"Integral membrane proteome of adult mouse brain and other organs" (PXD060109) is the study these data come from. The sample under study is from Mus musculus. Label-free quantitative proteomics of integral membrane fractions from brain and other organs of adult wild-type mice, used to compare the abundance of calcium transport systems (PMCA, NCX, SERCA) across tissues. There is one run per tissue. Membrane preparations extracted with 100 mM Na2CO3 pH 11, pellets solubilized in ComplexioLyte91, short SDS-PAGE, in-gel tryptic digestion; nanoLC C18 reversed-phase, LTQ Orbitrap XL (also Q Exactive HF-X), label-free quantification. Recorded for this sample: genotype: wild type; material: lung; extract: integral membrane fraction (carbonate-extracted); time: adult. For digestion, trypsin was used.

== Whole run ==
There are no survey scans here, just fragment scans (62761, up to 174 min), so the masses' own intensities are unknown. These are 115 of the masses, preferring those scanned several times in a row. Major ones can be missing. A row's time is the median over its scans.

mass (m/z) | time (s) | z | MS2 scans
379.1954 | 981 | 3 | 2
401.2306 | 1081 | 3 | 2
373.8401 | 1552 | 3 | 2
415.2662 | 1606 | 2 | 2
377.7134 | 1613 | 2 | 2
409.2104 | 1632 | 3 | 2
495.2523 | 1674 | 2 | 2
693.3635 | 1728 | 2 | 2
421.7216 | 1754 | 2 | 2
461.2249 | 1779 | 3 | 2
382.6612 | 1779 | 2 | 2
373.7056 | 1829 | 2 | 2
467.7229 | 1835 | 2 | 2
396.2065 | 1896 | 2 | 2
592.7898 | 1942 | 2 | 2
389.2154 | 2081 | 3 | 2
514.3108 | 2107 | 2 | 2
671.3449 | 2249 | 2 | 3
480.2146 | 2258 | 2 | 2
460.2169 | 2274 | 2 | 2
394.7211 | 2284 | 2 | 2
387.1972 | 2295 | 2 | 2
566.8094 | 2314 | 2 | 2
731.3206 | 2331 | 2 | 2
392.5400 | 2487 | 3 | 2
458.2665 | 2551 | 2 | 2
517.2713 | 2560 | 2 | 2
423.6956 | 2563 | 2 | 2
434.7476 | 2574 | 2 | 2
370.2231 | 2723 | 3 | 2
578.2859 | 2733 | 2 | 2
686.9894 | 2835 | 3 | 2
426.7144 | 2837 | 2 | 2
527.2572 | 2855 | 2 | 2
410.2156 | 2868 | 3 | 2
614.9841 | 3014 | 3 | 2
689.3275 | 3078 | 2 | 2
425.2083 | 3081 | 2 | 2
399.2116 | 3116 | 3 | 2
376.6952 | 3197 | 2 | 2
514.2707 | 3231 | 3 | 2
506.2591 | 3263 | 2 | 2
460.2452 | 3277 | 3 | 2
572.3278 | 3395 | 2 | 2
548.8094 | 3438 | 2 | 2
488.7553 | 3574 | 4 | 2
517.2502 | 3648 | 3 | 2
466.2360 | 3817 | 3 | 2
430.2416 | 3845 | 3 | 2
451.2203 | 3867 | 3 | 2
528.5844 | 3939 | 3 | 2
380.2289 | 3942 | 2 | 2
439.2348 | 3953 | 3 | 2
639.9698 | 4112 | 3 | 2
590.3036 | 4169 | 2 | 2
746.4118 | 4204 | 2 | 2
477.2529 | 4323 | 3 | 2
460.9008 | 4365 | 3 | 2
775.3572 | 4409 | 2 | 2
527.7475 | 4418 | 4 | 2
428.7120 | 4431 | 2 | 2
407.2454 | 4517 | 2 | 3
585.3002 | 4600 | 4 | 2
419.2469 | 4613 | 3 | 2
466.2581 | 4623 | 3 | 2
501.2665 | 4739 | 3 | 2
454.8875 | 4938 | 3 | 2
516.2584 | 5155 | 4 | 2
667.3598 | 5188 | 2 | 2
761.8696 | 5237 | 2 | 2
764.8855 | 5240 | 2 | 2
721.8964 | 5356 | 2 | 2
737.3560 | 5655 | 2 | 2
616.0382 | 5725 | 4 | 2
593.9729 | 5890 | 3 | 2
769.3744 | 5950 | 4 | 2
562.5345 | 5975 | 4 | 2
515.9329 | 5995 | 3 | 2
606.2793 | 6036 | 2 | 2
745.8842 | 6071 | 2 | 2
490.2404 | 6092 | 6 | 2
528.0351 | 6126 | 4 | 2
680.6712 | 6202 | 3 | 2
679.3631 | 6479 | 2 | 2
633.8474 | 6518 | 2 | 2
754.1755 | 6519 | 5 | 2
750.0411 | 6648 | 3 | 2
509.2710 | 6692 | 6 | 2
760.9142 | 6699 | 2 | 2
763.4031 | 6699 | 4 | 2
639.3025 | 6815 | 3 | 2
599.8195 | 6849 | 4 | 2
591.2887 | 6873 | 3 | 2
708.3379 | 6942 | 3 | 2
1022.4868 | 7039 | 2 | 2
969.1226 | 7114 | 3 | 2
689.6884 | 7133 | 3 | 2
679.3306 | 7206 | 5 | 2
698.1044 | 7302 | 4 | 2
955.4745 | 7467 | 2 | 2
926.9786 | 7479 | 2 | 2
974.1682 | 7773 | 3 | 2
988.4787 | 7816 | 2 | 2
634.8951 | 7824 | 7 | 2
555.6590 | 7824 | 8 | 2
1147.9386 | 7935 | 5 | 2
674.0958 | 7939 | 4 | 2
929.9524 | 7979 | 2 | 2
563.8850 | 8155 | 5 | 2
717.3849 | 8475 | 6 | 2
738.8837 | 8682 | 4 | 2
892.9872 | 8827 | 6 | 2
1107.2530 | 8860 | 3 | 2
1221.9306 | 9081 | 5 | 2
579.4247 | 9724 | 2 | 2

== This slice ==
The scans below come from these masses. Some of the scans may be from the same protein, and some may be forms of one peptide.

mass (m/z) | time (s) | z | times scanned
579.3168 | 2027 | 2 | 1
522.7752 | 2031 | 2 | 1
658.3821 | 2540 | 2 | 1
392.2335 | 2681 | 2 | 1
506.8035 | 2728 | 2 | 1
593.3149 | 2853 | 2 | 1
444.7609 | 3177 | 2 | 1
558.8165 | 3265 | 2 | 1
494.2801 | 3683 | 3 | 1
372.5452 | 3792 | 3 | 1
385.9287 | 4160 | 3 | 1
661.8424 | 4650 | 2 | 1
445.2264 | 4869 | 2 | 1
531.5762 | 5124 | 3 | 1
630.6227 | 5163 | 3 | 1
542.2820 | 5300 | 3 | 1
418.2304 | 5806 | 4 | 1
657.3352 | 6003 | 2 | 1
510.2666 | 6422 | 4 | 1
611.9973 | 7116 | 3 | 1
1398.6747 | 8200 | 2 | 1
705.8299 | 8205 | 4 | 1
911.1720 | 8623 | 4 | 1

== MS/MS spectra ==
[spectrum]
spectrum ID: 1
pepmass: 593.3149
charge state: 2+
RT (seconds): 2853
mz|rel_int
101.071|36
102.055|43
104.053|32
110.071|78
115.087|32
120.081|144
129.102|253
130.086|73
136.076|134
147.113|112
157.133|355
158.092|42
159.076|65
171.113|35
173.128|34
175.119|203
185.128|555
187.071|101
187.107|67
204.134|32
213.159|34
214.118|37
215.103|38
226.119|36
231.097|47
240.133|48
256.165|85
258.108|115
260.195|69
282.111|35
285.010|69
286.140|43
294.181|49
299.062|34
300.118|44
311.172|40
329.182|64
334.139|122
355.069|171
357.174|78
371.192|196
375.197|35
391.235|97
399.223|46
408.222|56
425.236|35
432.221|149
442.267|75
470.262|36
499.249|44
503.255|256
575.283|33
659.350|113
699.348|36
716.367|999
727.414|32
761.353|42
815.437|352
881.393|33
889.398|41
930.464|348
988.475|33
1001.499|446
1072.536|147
Suggested sequence: LAADVGK(+27.99)AGAER [90%]
Matched peaks: 716.367 (y7), 185.128 (b2), 1001.499 (y10), 157.133 (a2), 815.437 (y8), 930.464 (y9), 503.255 (y5), 175.119 (y1), 371.192 (b4), 432.221 (y4), 1072.536 (y11), 258.108 (AAD internal), 659.350 (y6), 187.071 (AD internal), 256.165 (b3), 357.174 (AADV internal), 442.267 (a5), 187.107 (DV-28 internal), 159.076 (AD-28 internal), 408.222 (y8^2), 102.055 (Imm-E), 286.140 (ADV internal), 158.092 (y1-17), 215.103 (DV internal), 214.118 (GK(+27.99) internal), 699.348 (y7-17), 470.262 (b5), 375.197 (y3)

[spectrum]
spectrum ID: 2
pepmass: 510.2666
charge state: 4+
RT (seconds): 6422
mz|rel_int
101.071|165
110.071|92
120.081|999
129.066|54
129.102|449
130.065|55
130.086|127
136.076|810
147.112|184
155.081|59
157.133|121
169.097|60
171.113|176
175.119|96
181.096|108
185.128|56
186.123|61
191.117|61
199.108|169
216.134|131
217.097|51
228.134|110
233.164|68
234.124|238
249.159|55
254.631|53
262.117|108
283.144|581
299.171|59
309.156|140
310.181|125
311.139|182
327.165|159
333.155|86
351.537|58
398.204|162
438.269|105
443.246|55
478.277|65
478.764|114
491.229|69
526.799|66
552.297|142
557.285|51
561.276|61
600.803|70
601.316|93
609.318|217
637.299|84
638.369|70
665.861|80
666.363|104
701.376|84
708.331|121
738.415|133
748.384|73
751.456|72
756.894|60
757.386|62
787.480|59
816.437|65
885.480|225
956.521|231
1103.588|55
Suggested sequence: YFPTQALNFAFK(+57.02)DKYK [50%] or YFPTQALNFAFKD(+57.02)KYK [15%] or YFPTQALNFAFKDK(+57.02)YK [5%]
Matched peaks for the first candidate: 120.081 (Imm-F), 136.076 (Imm-Y), 283.144 (a2), 129.102 (y1-18), 234.124 (NF-28 internal), 956.521 (y7), 885.480 (y6), 609.318 (y9^2), 147.112 (y1), 311.139 (b2), 171.113 (PT-28 internal), 199.108 (PT internal), 101.071 (Imm-Q), 398.204 (PTQA internal), 327.165 (PTQ internal), 552.297 (y8^2), 309.156 (PTQ-18 internal), 738.415 (y5), 130.086 (y1-17), 310.181 (y2), 708.331 (b6), 157.133 (AL-28 internal), 478.764 (y7^2), 228.134 (LN internal), 181.096 (PT-18 internal), 262.117 (NF internal), 438.269 (y3), 666.363 (y10^2+i), 333.155 (NFA internal), 637.299 (b5), 701.376 (y11^2), 665.861 (y10^2), 600.803 (y9-17^2), 491.229 (b4-18), 756.894 (y12-17^2), 299.171 (ALN internal), 185.128 (AL internal), 1103.588 (y8), 443.246 (y6^2)

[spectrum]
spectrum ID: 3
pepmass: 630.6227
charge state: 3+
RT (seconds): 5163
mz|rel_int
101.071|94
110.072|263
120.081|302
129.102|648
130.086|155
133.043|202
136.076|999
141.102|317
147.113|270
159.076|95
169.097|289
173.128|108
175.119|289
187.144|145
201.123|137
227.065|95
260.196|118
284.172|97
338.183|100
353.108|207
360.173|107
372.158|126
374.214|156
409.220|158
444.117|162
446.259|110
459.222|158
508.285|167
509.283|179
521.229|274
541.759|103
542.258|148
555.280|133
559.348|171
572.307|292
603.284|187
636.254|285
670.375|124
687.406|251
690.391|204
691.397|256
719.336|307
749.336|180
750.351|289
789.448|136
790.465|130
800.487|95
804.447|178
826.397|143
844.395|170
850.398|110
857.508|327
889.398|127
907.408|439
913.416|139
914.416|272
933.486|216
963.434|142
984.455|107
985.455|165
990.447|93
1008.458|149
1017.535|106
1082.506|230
Suggested sequence: KGTD(+57.02)IM(+15.99)YTGTLDC(+57.02)WR [45%] or (+57.02)-KGTDIM(+15.99)YTGTLDC(+57.02)WR [15%] or K(+57.02)GTDIM(+15.99)YTGTLDC(+57.02)WR [10%]
Matched peaks for the first candidate: 136.076 (Imm-Y), 907.408 (y7), 719.336 (b6), 572.307 (b5), 175.119 (y1), 169.097 (b2-17), 636.254 (y4), 521.229 (y3), 133.043 (Imm-C(cam)), 749.336 (y5), 459.222 (b4), 1008.458 (y8), 555.280 (b5-17), 889.398 (y7-18), 850.398 (y6), 360.173 (b6^2), 990.447 (y8-18)

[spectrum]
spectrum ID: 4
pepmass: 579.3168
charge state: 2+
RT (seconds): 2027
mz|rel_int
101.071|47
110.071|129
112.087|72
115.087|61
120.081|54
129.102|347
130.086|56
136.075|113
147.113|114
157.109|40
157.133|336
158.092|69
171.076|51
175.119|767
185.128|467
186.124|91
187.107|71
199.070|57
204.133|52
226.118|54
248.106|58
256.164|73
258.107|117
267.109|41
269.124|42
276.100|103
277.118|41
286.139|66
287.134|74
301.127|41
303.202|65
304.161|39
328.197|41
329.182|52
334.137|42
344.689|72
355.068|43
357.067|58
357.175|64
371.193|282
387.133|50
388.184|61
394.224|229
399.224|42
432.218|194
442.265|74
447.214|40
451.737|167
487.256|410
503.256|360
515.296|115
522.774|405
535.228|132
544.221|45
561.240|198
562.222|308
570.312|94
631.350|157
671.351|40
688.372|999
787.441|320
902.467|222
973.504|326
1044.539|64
Against scan 1, the neutral mass is about 28.00 Da lighter. Shared peaks include that scan's b2, b3, b4, y1, y4 and y5. Shifted by that mass, divided by the ion's charge: that scan's y6 to 631.350, y7 to 688.372, y8 to 787.441, y8^2 to 394.224, y9 to 902.467.
Suggested sequence: LAADVGKAGAER [99%]
Matched peaks: 688.372 (y7), 175.119 (y1), 185.128 (b2), 487.256 (y10^2), 522.774 (y11^2), 503.256 (y5), 157.133 (a2), 973.504 (y10), 787.441 (y8), 371.193 (b4), 394.224 (y8^2), 902.467 (y9), 432.218 (y4), 451.737 (y9^2), 631.350 (y6), 258.107 (AAD internal), 570.312 (precursor-18^2), 186.124 (GK internal), 287.134 (y2-17), 256.164 (b3), 344.689 (y7^2), 112.087 (Imm-R-17), 158.092 (y1-17), 286.139 (ADV internal), 357.175 (AADV internal), 1044.539 (y11), 328.197 (KAGA internal), 157.109 (y1-18), 671.351 (y7-17), 304.161 (y2)

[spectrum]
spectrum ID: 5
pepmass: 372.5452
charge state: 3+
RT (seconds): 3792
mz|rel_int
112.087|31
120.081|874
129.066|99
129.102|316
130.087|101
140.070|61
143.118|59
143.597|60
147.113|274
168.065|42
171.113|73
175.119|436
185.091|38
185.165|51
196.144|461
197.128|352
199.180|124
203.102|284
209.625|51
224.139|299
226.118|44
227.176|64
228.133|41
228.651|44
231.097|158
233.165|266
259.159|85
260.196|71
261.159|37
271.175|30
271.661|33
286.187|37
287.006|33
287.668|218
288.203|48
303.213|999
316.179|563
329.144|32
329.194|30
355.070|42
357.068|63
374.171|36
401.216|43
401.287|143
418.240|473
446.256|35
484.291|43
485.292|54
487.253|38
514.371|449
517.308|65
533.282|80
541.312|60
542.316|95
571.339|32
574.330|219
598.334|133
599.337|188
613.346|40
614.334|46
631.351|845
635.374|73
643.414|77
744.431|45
Suggested sequence: (-17.03)-QIFLGGVDKR [99%]
Matched peaks: 303.213 (y2), 120.081 (Imm-F), 631.351 (y6), 316.179 (y6^2), 418.240 (y3), 175.119 (y1), 197.128 (a2), 233.165 (IF-28 internal), 574.330 (y5), 287.668 (y5^2), 259.159 (y4^2), 171.113 (LG internal), 517.308 (y4), 143.597 (y2-17^2), 143.118 (LG-28 internal), 209.625 (y3^2), 744.431 (y7), 401.216 (y3-17), 228.133 (LGG internal), 613.346 (y6-18), 261.159 (IF internal), 286.187 (y2-17), 446.256 (y8^2), 329.144 (GGVD internal), 112.087 (Imm-R-17)

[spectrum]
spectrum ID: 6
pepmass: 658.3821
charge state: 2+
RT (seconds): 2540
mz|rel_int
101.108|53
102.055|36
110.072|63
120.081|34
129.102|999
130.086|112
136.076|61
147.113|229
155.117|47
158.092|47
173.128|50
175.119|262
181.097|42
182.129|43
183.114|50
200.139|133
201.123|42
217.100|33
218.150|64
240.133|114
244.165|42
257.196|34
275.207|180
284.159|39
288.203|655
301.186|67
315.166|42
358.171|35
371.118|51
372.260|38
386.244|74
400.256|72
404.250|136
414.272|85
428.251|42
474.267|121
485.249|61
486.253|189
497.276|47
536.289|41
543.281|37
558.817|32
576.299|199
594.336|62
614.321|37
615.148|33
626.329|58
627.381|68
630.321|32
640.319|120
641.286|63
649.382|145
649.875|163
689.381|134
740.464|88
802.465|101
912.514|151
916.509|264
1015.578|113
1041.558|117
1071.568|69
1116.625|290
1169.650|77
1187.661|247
Suggested sequence: KATVNLLGDEKK [99%]
Matched peaks: 129.102 (y1-18), 1116.625 (y10), 916.509 (y8), 1187.661 (y11), 147.113 (y1), 576.299 (y5), 275.207 (y2), 649.875 (precursor-17^2), 912.514 (b9), 649.382 (precursor-18^2), 404.250 (y3), 689.381 (y6), 200.139 (b2), 1041.558 (b10), 1015.578 (y9), 130.086 (y1-17), 802.465 (y7), 740.464 (b7), 1169.650 (b11), 400.256 (b4), 627.381 (b6), 301.186 (b3), 594.336 (y11^2), 101.108 (a1), 173.128 (TV-28 internal), 183.114 (b2-17), 497.276 (b5-17), 182.129 (b2-18), 315.166 (TVN internal), 201.123 (TV internal), 428.251 (TVNL internal), 284.159 (b3-17), 372.260 (a4), 102.055 (Imm-E), 257.196 (y2-18), 558.817 (y10^2)

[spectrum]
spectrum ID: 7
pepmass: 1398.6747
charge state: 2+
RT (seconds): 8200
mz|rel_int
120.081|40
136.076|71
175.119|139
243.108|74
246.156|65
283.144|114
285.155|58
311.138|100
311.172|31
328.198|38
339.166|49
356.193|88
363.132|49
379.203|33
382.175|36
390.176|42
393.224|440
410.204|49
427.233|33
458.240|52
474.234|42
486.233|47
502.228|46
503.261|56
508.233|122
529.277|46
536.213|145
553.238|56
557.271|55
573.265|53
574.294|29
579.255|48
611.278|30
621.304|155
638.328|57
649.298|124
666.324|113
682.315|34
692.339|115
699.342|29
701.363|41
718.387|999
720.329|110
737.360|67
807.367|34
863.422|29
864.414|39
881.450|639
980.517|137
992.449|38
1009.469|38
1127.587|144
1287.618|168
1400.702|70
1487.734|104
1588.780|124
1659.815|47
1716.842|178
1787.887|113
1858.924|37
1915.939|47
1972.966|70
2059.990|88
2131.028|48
Suggested sequence: YFAGNLASGGAAGATSLC(+57.02)FVYPLDFAR [99%]
Matched peaks: 718.387 (y6), 881.450 (y7), 393.224 (y3), 1716.842 (y15), 1287.618 (y10), 536.213 (b5-17), 1127.587 (y9), 175.119 (y1), 980.517 (y8), 1588.780 (y13), 649.298 (b6-17), 283.144 (a2), 666.324 (b6), 1787.887 (y16), 720.329 (b7-17), 1487.734 (y12), 311.138 (b2), 2059.990 (y20), 356.193 (AGNL internal), 243.108 (AGN internal), 136.076 (Imm-Y), 1400.702 (y11), 1972.966 (y19), 737.360 (b7), 246.156 (y2), 285.155 (GNL internal), 638.328 (a6), 553.238 (b5), 410.204 (FVY internal), 2131.028 (y21), 1659.815 (y14), 390.176 (FAGN internal), 701.363 (y6-17), 120.081 (Imm-F), 992.449 (b11-17), 1009.469 (b11), 1858.924 (y17), 382.175 (b3), 807.367 (b8-17)

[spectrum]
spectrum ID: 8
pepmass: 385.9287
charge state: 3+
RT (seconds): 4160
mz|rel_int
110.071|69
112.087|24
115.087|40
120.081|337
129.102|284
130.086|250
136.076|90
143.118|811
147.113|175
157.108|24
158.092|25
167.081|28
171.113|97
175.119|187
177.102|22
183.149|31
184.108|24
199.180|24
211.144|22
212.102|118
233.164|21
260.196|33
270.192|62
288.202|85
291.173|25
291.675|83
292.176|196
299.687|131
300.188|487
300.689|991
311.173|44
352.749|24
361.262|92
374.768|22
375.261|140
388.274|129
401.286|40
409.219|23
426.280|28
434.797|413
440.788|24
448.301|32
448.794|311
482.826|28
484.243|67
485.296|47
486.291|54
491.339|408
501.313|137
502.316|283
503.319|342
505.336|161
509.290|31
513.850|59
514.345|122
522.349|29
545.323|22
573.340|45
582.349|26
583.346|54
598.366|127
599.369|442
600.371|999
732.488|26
Suggested sequence: RIIRPIFLK [99%]
Matched peaks: 600.371 (y5-17), 300.689 (y5-17^2), 503.319 (y4-17), 120.081 (Imm-F), 448.794 (b7^2), 129.102 (y1-18), 130.086 (y1-17), 147.113 (y1), 505.336 (b8^2), 375.261 (b6^2), 270.192 (b2), 260.196 (y2), 183.149 (PI-28 internal), 522.349 (b4-17), 732.488 (b6-17), 112.087 (Imm-R-17), 211.144 (PI internal)

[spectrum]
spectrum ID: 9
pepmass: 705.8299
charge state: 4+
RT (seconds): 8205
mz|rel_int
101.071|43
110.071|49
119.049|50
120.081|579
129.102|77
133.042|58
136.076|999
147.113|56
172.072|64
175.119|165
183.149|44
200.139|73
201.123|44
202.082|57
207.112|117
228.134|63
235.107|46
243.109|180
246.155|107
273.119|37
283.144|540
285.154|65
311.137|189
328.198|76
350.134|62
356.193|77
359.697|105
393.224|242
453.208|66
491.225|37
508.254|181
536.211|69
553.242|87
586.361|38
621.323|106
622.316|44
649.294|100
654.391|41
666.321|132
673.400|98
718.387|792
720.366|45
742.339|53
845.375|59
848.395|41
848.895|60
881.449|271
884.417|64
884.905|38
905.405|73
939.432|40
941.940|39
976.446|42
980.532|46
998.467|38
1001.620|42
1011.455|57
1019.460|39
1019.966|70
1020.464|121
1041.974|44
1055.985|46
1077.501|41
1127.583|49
Suggested sequence: no reliable match

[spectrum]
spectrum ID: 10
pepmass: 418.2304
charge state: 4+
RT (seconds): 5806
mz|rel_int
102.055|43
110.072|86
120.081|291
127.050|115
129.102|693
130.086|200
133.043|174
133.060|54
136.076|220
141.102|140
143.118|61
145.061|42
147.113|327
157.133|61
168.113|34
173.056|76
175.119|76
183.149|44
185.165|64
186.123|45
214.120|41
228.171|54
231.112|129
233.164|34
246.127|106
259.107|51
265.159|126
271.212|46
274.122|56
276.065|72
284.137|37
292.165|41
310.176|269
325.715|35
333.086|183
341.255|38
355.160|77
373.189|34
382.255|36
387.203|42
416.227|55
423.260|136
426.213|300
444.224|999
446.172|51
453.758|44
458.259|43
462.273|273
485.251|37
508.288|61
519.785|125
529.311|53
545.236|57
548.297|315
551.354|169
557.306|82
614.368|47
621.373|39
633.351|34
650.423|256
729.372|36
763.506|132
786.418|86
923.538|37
Suggested sequence: EFKGLGDC(+57.02)LVKIYK [99%]
Matched peaks: 444.224 (b4-18), 129.102 (y1-18), 147.113 (y1), 548.297 (y9^2), 120.081 (Imm-F), 462.273 (y7^2), 310.176 (y2), 650.423 (y5), 136.076 (Imm-Y), 130.086 (y1-17), 333.086 (GDC(+57.02) internal), 133.043 (Imm-C(cam)), 551.354 (y4), 423.260 (y3), 763.506 (y6), 519.785 (y8^2), 246.127 (C(+57.02)L-28 internal), 557.306 (b5-18), 173.056 (GD internal), 276.065 (DC(+57.02) internal), 274.122 (C(+57.02)L internal), 228.171 (VK internal), 446.172 (LGDC(+57.02) internal), 259.107 (b2-18), 186.123 (KG internal), 453.758 (y7-17^2), 102.055 (a1), 145.061 (GD-28 internal), 387.203 (b3-18), 292.165 (y2-18), 341.255 (LVK internal), 923.538 (y7), 382.255 (y6^2), 325.715 (y5^2), 633.351 (y11^2), 373.189 (C(+57.02)LV internal)

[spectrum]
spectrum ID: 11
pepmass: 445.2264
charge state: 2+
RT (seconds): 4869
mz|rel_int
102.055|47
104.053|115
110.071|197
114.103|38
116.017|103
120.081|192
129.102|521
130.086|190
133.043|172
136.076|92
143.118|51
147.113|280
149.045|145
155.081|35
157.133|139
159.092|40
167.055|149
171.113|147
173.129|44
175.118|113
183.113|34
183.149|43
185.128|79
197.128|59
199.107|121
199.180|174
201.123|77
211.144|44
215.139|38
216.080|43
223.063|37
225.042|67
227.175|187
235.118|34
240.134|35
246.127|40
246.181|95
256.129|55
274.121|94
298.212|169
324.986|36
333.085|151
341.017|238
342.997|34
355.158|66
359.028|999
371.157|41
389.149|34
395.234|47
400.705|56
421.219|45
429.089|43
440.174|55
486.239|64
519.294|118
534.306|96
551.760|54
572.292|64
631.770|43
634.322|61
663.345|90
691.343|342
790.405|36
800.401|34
Suggested sequence: (+27.99)-GLGDC(+57.02)LVK [85%]
Matched peaks: 129.102 (y1-18), 691.343 (y6), 147.113 (y1), 130.086 (y1-17), 133.043 (Imm-C(cam)), 333.085 (GDC(+57.02) internal), 171.113 (a2), 199.107 (b2), 519.294 (y4), 246.181 (y2), 634.322 (y5), 256.129 (b3), 371.157 (b4), 389.149 (DC(+57.02)L internal)

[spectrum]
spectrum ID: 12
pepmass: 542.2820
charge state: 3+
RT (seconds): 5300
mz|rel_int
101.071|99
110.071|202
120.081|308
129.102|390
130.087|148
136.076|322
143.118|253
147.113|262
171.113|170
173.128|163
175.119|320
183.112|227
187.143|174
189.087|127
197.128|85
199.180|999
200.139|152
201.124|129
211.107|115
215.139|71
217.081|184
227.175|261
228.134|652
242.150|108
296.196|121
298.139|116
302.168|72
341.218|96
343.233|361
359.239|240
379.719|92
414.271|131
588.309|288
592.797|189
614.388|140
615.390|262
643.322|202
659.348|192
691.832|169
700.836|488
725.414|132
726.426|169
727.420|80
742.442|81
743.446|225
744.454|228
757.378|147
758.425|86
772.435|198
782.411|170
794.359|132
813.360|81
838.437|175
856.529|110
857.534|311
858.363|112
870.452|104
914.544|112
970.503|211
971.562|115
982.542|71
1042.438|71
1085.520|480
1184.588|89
Suggested sequence: no peptide assigned
Seems to contain ions of: LNIQSLAPVK (2+), giving 147.113 (y1), 228.134 (b2), 341.218 (b3), 343.233 (y3), 414.271 (y4), 614.388 (y6), 742.442 (y7)

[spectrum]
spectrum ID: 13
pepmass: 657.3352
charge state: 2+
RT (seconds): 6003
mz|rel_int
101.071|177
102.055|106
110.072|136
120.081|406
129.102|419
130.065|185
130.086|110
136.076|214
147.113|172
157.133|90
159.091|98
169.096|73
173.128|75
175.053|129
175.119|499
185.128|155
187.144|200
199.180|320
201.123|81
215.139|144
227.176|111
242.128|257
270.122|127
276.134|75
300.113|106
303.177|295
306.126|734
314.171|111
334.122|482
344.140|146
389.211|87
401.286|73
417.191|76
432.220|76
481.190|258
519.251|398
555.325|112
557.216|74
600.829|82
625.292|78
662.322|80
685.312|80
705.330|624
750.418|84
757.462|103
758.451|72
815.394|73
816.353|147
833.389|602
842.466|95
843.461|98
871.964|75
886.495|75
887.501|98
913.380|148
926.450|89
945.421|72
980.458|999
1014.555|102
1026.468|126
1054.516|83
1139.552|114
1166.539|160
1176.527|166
Suggested sequence: C(+39.99)RQEVQELLR [40%]
Matched peaks: 175.119 (y1), 101.071 (Imm-Q), 913.380 (b7), 1026.468 (b8), 1139.552 (b9), 300.113 (b2), 102.055 (Imm-E), 757.462 (y6), 1014.555 (y8), 886.495 (y7), 557.216 (b4), 401.286 (y3)

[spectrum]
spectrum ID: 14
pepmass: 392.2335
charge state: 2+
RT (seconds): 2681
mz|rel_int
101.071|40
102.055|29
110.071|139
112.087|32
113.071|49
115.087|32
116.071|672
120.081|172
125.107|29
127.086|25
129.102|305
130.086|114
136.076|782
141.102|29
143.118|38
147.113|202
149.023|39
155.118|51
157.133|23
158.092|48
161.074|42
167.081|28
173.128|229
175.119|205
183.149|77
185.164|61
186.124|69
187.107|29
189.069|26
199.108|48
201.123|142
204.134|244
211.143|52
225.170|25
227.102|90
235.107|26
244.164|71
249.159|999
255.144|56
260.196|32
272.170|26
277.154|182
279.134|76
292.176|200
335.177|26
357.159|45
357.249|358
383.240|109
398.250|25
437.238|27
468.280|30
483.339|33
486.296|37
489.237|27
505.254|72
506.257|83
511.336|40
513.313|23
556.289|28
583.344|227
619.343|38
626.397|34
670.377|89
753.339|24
Suggested sequence: LSPEPLK [99%]
Matched peaks: 357.249 (y3), 129.102 (y1-18), 173.128 (a2), 583.344 (y5), 147.113 (y1), 292.176 (y5^2), 201.123 (b2), 130.086 (y1-17), 670.377 (y6), 506.257 (b5-18), 619.343 (b6-18), 486.296 (y4), 260.196 (y2), 468.280 (y4-18), 102.055 (Imm-E), 437.238 (PEPL internal)

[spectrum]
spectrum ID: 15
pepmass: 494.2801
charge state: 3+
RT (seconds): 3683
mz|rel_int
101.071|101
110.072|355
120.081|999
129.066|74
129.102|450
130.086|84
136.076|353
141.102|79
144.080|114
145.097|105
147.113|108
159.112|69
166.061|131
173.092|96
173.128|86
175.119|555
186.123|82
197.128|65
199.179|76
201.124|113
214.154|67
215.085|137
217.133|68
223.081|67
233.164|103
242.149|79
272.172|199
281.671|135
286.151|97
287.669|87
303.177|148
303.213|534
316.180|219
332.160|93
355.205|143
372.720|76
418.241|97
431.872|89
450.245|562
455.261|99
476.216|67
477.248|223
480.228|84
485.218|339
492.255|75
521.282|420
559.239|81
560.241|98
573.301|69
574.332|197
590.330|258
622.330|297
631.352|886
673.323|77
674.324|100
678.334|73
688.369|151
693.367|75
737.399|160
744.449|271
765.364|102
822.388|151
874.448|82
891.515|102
Suggested sequence: YK(+57.02)QIFLGGVDKR [40%] or (+57.02)-YKQIFLGGVDKR [35%]
Matched peaks for the first candidate: 120.081 (Imm-F), 631.352 (y6), 175.119 (y1), 303.213 (y2), 136.076 (Imm-Y), 590.330 (b4), 477.248 (b3), 316.180 (y6^2), 574.332 (y5), 737.399 (b5), 101.071 (Imm-Q), 418.241 (y3), 332.160 (b2-17), 287.669 (y5^2), 242.149 (QI internal), 372.720 (y7^2), 573.301 (b4-17), 214.154 (QI-28 internal)

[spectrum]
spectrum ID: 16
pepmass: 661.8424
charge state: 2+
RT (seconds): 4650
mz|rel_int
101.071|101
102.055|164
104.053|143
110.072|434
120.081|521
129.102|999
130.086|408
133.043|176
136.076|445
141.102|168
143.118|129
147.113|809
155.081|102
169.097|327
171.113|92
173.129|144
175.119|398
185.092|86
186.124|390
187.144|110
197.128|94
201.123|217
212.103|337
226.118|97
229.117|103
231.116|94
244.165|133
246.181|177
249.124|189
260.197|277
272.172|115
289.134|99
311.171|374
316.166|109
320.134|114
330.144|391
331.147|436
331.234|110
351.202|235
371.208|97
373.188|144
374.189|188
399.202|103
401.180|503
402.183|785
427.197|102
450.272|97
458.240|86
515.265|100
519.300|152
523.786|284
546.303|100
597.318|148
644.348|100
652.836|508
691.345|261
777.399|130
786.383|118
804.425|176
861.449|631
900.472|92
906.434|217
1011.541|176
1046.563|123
Relative to scan 11, the neutral mass is about 433.23 Da heavier. Recurring here: scan 11's y1, y2, y4 and y6.
Suggested sequence: EFK(+57.02)GLGDC(+57.02)LVK [75%]
Matched peaks: 129.102 (y1-18), 147.113 (y1), 861.449 (y8), 120.081 (Imm-F), 652.836 (precursor-18^2), 130.086 (y1-17), 523.786 (y9^2), 691.345 (y6), 249.124 (a2), 246.181 (y2), 804.425 (y7), 133.043 (Imm-C(cam)), 102.055 (a1), 519.300 (y4), 597.318 (y10^2), 373.188 (C(+57.02)LV internal), 1046.563 (y9), 786.383 (b7-18)

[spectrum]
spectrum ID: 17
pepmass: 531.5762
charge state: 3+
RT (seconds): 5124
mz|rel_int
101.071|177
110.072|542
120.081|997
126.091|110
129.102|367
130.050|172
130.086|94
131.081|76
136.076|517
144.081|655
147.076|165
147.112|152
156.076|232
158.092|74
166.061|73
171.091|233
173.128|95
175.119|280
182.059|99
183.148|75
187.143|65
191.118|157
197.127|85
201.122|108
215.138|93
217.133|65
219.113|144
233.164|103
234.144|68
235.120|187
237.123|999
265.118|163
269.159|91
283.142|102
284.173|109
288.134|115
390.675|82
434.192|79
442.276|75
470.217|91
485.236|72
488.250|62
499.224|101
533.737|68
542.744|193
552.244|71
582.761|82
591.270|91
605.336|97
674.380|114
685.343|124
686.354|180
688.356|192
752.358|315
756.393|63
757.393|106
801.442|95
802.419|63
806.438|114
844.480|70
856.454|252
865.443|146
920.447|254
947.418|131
Suggested sequence: not identified

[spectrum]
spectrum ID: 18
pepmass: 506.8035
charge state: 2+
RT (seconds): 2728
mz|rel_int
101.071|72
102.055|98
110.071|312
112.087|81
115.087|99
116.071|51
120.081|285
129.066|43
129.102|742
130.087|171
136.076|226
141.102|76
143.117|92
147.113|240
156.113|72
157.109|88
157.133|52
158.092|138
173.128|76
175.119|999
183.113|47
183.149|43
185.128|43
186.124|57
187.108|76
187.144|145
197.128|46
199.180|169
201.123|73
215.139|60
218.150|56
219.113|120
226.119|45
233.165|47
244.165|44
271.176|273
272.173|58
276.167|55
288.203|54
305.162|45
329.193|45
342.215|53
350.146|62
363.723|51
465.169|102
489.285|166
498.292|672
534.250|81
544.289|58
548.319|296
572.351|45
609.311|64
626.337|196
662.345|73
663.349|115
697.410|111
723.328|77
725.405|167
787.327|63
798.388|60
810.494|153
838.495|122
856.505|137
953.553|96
Suggested sequence: RGNLANVIR [99%]
Matched peaks: 175.119 (y1), 498.292 (precursor-17^2), 271.176 (y2-17), 626.337 (b6), 725.405 (b7), 810.494 (a8), 158.092 (y1-17), 856.505 (y8), 838.495 (b8), 697.410 (a7), 157.109 (y1-18), 112.087 (Imm-R-17), 609.311 (b6-17), 288.203 (y2), 572.351 (y5), 305.162 (b6-17^2)

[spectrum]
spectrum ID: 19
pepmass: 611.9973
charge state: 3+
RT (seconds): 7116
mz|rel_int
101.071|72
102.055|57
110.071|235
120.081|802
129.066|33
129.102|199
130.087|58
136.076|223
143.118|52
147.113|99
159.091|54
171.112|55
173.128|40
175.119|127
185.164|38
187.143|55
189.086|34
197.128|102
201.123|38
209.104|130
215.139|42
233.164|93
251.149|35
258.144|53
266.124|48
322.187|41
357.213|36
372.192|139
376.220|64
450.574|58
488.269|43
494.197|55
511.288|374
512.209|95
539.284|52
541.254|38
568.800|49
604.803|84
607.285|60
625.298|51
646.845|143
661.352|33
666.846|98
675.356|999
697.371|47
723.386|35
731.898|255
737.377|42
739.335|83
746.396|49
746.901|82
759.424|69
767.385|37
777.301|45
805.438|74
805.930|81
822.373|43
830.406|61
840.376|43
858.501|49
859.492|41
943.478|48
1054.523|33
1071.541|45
Against scan 5, this peptide measures about 718.36 Da heavier. Shared peaks include that scan's y1. Shifted by that mass, divided by the ion's charge: that scan's y3^2 to 568.800 (y8^2 here), y5^2 to 646.845 (y10^2 here), y6^2 to 675.356 (y11^2 here), y8^2 to 805.438 (y13^2 here).
Suggested sequence: (-17.03)-QIFLGGVDKRTQFWR [99%]
Matched peaks: 675.356 (y11^2), 120.081 (Imm-F), 511.288 (y7^2), 731.898 (y12^2), 646.845 (y10^2), 372.192 (b3), 175.119 (y1), 197.128 (a2), 666.846 (y11-17^2), 805.438 (y13^2), 101.071 (Imm-Q), 171.112 (LG internal), 159.091 (Imm-W), 143.118 (LG-28 internal), 568.800 (y8^2), 488.269 (y12^3), 737.377 (y5), 723.386 (y12-17^2)
Probably mixed in: AHTDSLNTLVALHQLYQYTQK (4+), giving 147.113 (y1), 209.104 (b2), 376.220 (y3), 512.209 (b5), 539.284 (y4), 739.335 (b7), 830.406 (y6), 1071.541 (y8)

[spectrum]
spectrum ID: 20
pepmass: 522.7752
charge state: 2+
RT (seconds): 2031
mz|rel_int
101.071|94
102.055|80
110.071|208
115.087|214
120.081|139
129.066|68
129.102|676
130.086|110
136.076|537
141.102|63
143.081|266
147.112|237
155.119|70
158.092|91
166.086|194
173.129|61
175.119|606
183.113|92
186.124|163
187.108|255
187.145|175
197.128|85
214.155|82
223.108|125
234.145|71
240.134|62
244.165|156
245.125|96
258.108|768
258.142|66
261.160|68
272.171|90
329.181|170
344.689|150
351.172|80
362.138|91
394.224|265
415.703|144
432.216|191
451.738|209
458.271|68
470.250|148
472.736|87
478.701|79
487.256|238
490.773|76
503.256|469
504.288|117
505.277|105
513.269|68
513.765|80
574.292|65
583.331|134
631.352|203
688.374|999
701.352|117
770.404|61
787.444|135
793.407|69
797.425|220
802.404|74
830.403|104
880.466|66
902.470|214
Compared with scan 4, this peptide measures about 113.08 Da lighter. The peaks in common include that scan's y6, y7, y7^2, y8, y8^2, y9, y9^2 and y10^2. Moved by the same mass: scan 4's b3 to 143.081 (b2 here), b4 to 258.108 (b3 here).
Suggested sequence: AADVGKAGAER [99%]
Matched peaks: 688.374 (y7), 258.108 (b3), 175.119 (y1), 503.256 (y5), 143.081 (b2), 394.224 (y8^2), 487.256 (y10^2), 902.470 (y9), 115.087 (a2), 451.738 (y9^2), 631.352 (y6), 432.216 (y4), 186.124 (GK internal), 344.689 (y7^2), 787.444 (y8), 101.071 (AG-28 internal), 158.092 (y1-17), 513.765 (precursor-18^2), 102.055 (Imm-E), 129.066 (AG internal)

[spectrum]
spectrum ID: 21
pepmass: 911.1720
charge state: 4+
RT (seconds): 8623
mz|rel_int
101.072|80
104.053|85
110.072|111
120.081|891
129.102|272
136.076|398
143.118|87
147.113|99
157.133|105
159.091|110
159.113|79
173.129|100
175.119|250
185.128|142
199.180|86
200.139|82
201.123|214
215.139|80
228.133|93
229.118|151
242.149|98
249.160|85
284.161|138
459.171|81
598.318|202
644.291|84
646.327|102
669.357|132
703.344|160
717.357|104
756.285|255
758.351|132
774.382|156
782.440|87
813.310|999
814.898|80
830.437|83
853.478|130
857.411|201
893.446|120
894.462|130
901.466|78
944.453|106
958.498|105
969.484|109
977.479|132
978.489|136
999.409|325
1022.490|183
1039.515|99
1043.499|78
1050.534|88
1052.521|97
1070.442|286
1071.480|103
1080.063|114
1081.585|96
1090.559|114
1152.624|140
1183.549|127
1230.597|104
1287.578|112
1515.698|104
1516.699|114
Suggested sequence: GVTEHYGISIDDIDLISANMENALASVGGFC(+57.02)C(+57.02)GR [90%]
Matched peaks: 813.310 (y7), 120.081 (Imm-F), 136.076 (Imm-Y), 999.409 (y9), 1070.442 (y10), 129.102 (a2), 756.285 (y6), 175.119 (y1), 201.123 (VT internal), 857.411 (b8), 229.118 (ID internal), 185.128 (AL internal), 758.351 (b14^2), 1183.549 (y11), 1516.699 (b14+i), 1287.578 (b12), 110.072 (Imm-H), 944.453 (b9), 157.133 (AL-28 internal), 1515.698 (b14), 173.129 (VT-28 internal), 1039.515 (b10-18), 104.053 (Imm-M), 644.291 (b12^2), 459.171 (DDID internal), 814.898 (b15^2)

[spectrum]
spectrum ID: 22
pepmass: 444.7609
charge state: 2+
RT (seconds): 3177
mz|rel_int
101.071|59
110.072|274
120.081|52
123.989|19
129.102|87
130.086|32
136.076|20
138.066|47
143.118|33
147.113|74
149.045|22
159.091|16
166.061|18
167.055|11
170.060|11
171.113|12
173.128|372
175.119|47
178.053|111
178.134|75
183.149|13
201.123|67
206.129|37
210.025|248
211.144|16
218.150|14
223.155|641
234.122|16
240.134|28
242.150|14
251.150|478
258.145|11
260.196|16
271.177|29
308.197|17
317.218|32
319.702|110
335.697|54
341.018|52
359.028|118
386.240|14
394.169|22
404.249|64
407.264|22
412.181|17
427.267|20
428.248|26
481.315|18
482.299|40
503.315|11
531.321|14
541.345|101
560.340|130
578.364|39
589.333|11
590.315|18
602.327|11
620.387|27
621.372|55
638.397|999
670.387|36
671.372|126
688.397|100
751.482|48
Suggested sequence: SLQGVSGLK [99%]
Matched peaks: 173.128 (a2), 560.340 (y6), 671.372 (y7-17), 688.397 (y7), 129.102 (y1-18), 147.113 (y1), 201.123 (b2), 404.249 (y4), 101.071 (Imm-Q), 335.697 (y7-18^2), 670.387 (y7-18), 317.218 (y3), 130.086 (y1-17), 240.134 (SGL-18 internal), 260.196 (y2), 386.240 (y4-18), 258.145 (SGL internal), 503.315 (y5)

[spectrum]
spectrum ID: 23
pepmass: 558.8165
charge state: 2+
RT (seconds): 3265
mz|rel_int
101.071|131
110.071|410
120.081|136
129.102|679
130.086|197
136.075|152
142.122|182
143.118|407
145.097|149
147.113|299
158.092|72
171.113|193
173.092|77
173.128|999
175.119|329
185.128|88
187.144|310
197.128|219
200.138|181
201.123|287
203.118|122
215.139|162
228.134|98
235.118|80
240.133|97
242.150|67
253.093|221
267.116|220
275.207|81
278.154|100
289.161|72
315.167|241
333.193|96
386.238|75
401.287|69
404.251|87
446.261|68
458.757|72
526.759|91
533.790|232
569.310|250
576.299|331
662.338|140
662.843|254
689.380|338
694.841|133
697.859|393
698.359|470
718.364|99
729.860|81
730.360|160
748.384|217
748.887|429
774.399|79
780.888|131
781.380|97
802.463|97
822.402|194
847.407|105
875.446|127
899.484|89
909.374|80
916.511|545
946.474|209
Compared with scan 6, the neutral mass is about 199.13 Da lighter. Shared peaks include that scan's y1, y2, y3, y5, y6, y7 and y8. Shifted by that mass: scan 6's b4 to 201.123 (b2 here).
Suggested sequence: TVNLLGDEKK [99%]
Matched peaks: 173.128 (a2), 129.102 (y1-18), 916.511 (y8), 689.380 (y6), 576.299 (y5), 147.113 (y1), 201.123 (b2), 315.167 (b3), 130.086 (y1-17), 802.463 (y7), 899.484 (y8-17), 404.251 (y3), 275.207 (y2), 386.238 (y3-18), 458.757 (y8^2)

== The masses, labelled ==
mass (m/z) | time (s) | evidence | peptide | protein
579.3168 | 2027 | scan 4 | LAADVGKAGAER | Slc25a5
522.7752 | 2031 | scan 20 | AADVGKAGAER | Slc25a5
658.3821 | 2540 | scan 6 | KATVNLLGDEKK | Reep5
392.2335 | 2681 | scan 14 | LSPEPLK | Carmil1
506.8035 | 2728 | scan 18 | RGNLANVIR | Slc25a5 (or a close relative)
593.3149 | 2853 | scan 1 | LAADVGK(+27.99)AGAER | Slc25a5
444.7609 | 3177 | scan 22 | SLQGVSGLK | Sptlc1
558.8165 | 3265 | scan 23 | TVNLLGDEKK | Reep5
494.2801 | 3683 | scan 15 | YK(+57.02)QIFLGGVDKR (only a guess) | Slc25a5, if the peptide is right
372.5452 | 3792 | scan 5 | (-17.03)-QIFLGGVDKR | Slc25a5
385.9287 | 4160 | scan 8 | RIIRPIFLK | Reep5
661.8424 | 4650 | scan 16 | EFK(+57.02)GLGDC(+57.02)LVK (uncertain) | Slc25a5, if the peptide is right
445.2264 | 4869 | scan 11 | (+27.99)-GLGDC(+57.02)LVK | Slc25a5
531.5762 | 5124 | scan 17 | unknown | -
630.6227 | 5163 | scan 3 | KGTD(+57.02)IM(+15.99)YTGTLDC(+57.02)WR (only a guess) | Slc25a5, if the peptide is right
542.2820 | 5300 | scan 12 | unknown | -
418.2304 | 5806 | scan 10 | EFKGLGDC(+57.02)LVKIYK | Slc25a5
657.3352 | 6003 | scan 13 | C(+39.99)RQEVQELLR (only a guess) | Cyp4f13, if the peptide is right
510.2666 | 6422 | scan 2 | YFPTQALNFAFK(+57.02)DKYK (uncertain) | Slc25a5 (or a close relative), if the peptide is right
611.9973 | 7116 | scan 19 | (-17.03)-QIFLGGVDKRTQFWR | Slc25a5
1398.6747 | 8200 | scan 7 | YFAGNLASGGAAGATSLC(+57.02)FVYPLDFAR | Slc25a5 (or a close relative)
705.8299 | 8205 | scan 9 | unknown | -
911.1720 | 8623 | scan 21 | GVTEHYGISIDDIDLISANMENALASVGGFC(+57.02)C(+57.02)GR | Sptlc1

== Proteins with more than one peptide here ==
- Scans 1, 4, 5, 7, 10, 11, 18, 19 and 20: 8 peptides of ADP/ATP translocase 2 (Slc25a5, P51881). These scans cover residues 72-80, 97-138 and 141-166 of its 298 residues. 2 of the peptides could also come from a close relative. Scans 2, 3, 15 and 16 may belong here too.
- Scans 6, 8 and 23: 3 peptides of Receptor expression-enhancing protein (Reep5, G3X8R0). These scans cover residues 139-147 and 176-187 of its 189 residues.
- Scans 21 and 22: 2 peptides of Serine palmitoyltransferase 1 (Sptlc1, O35704). These scans cover residues 288-321 and 376-384 of its 473 residues.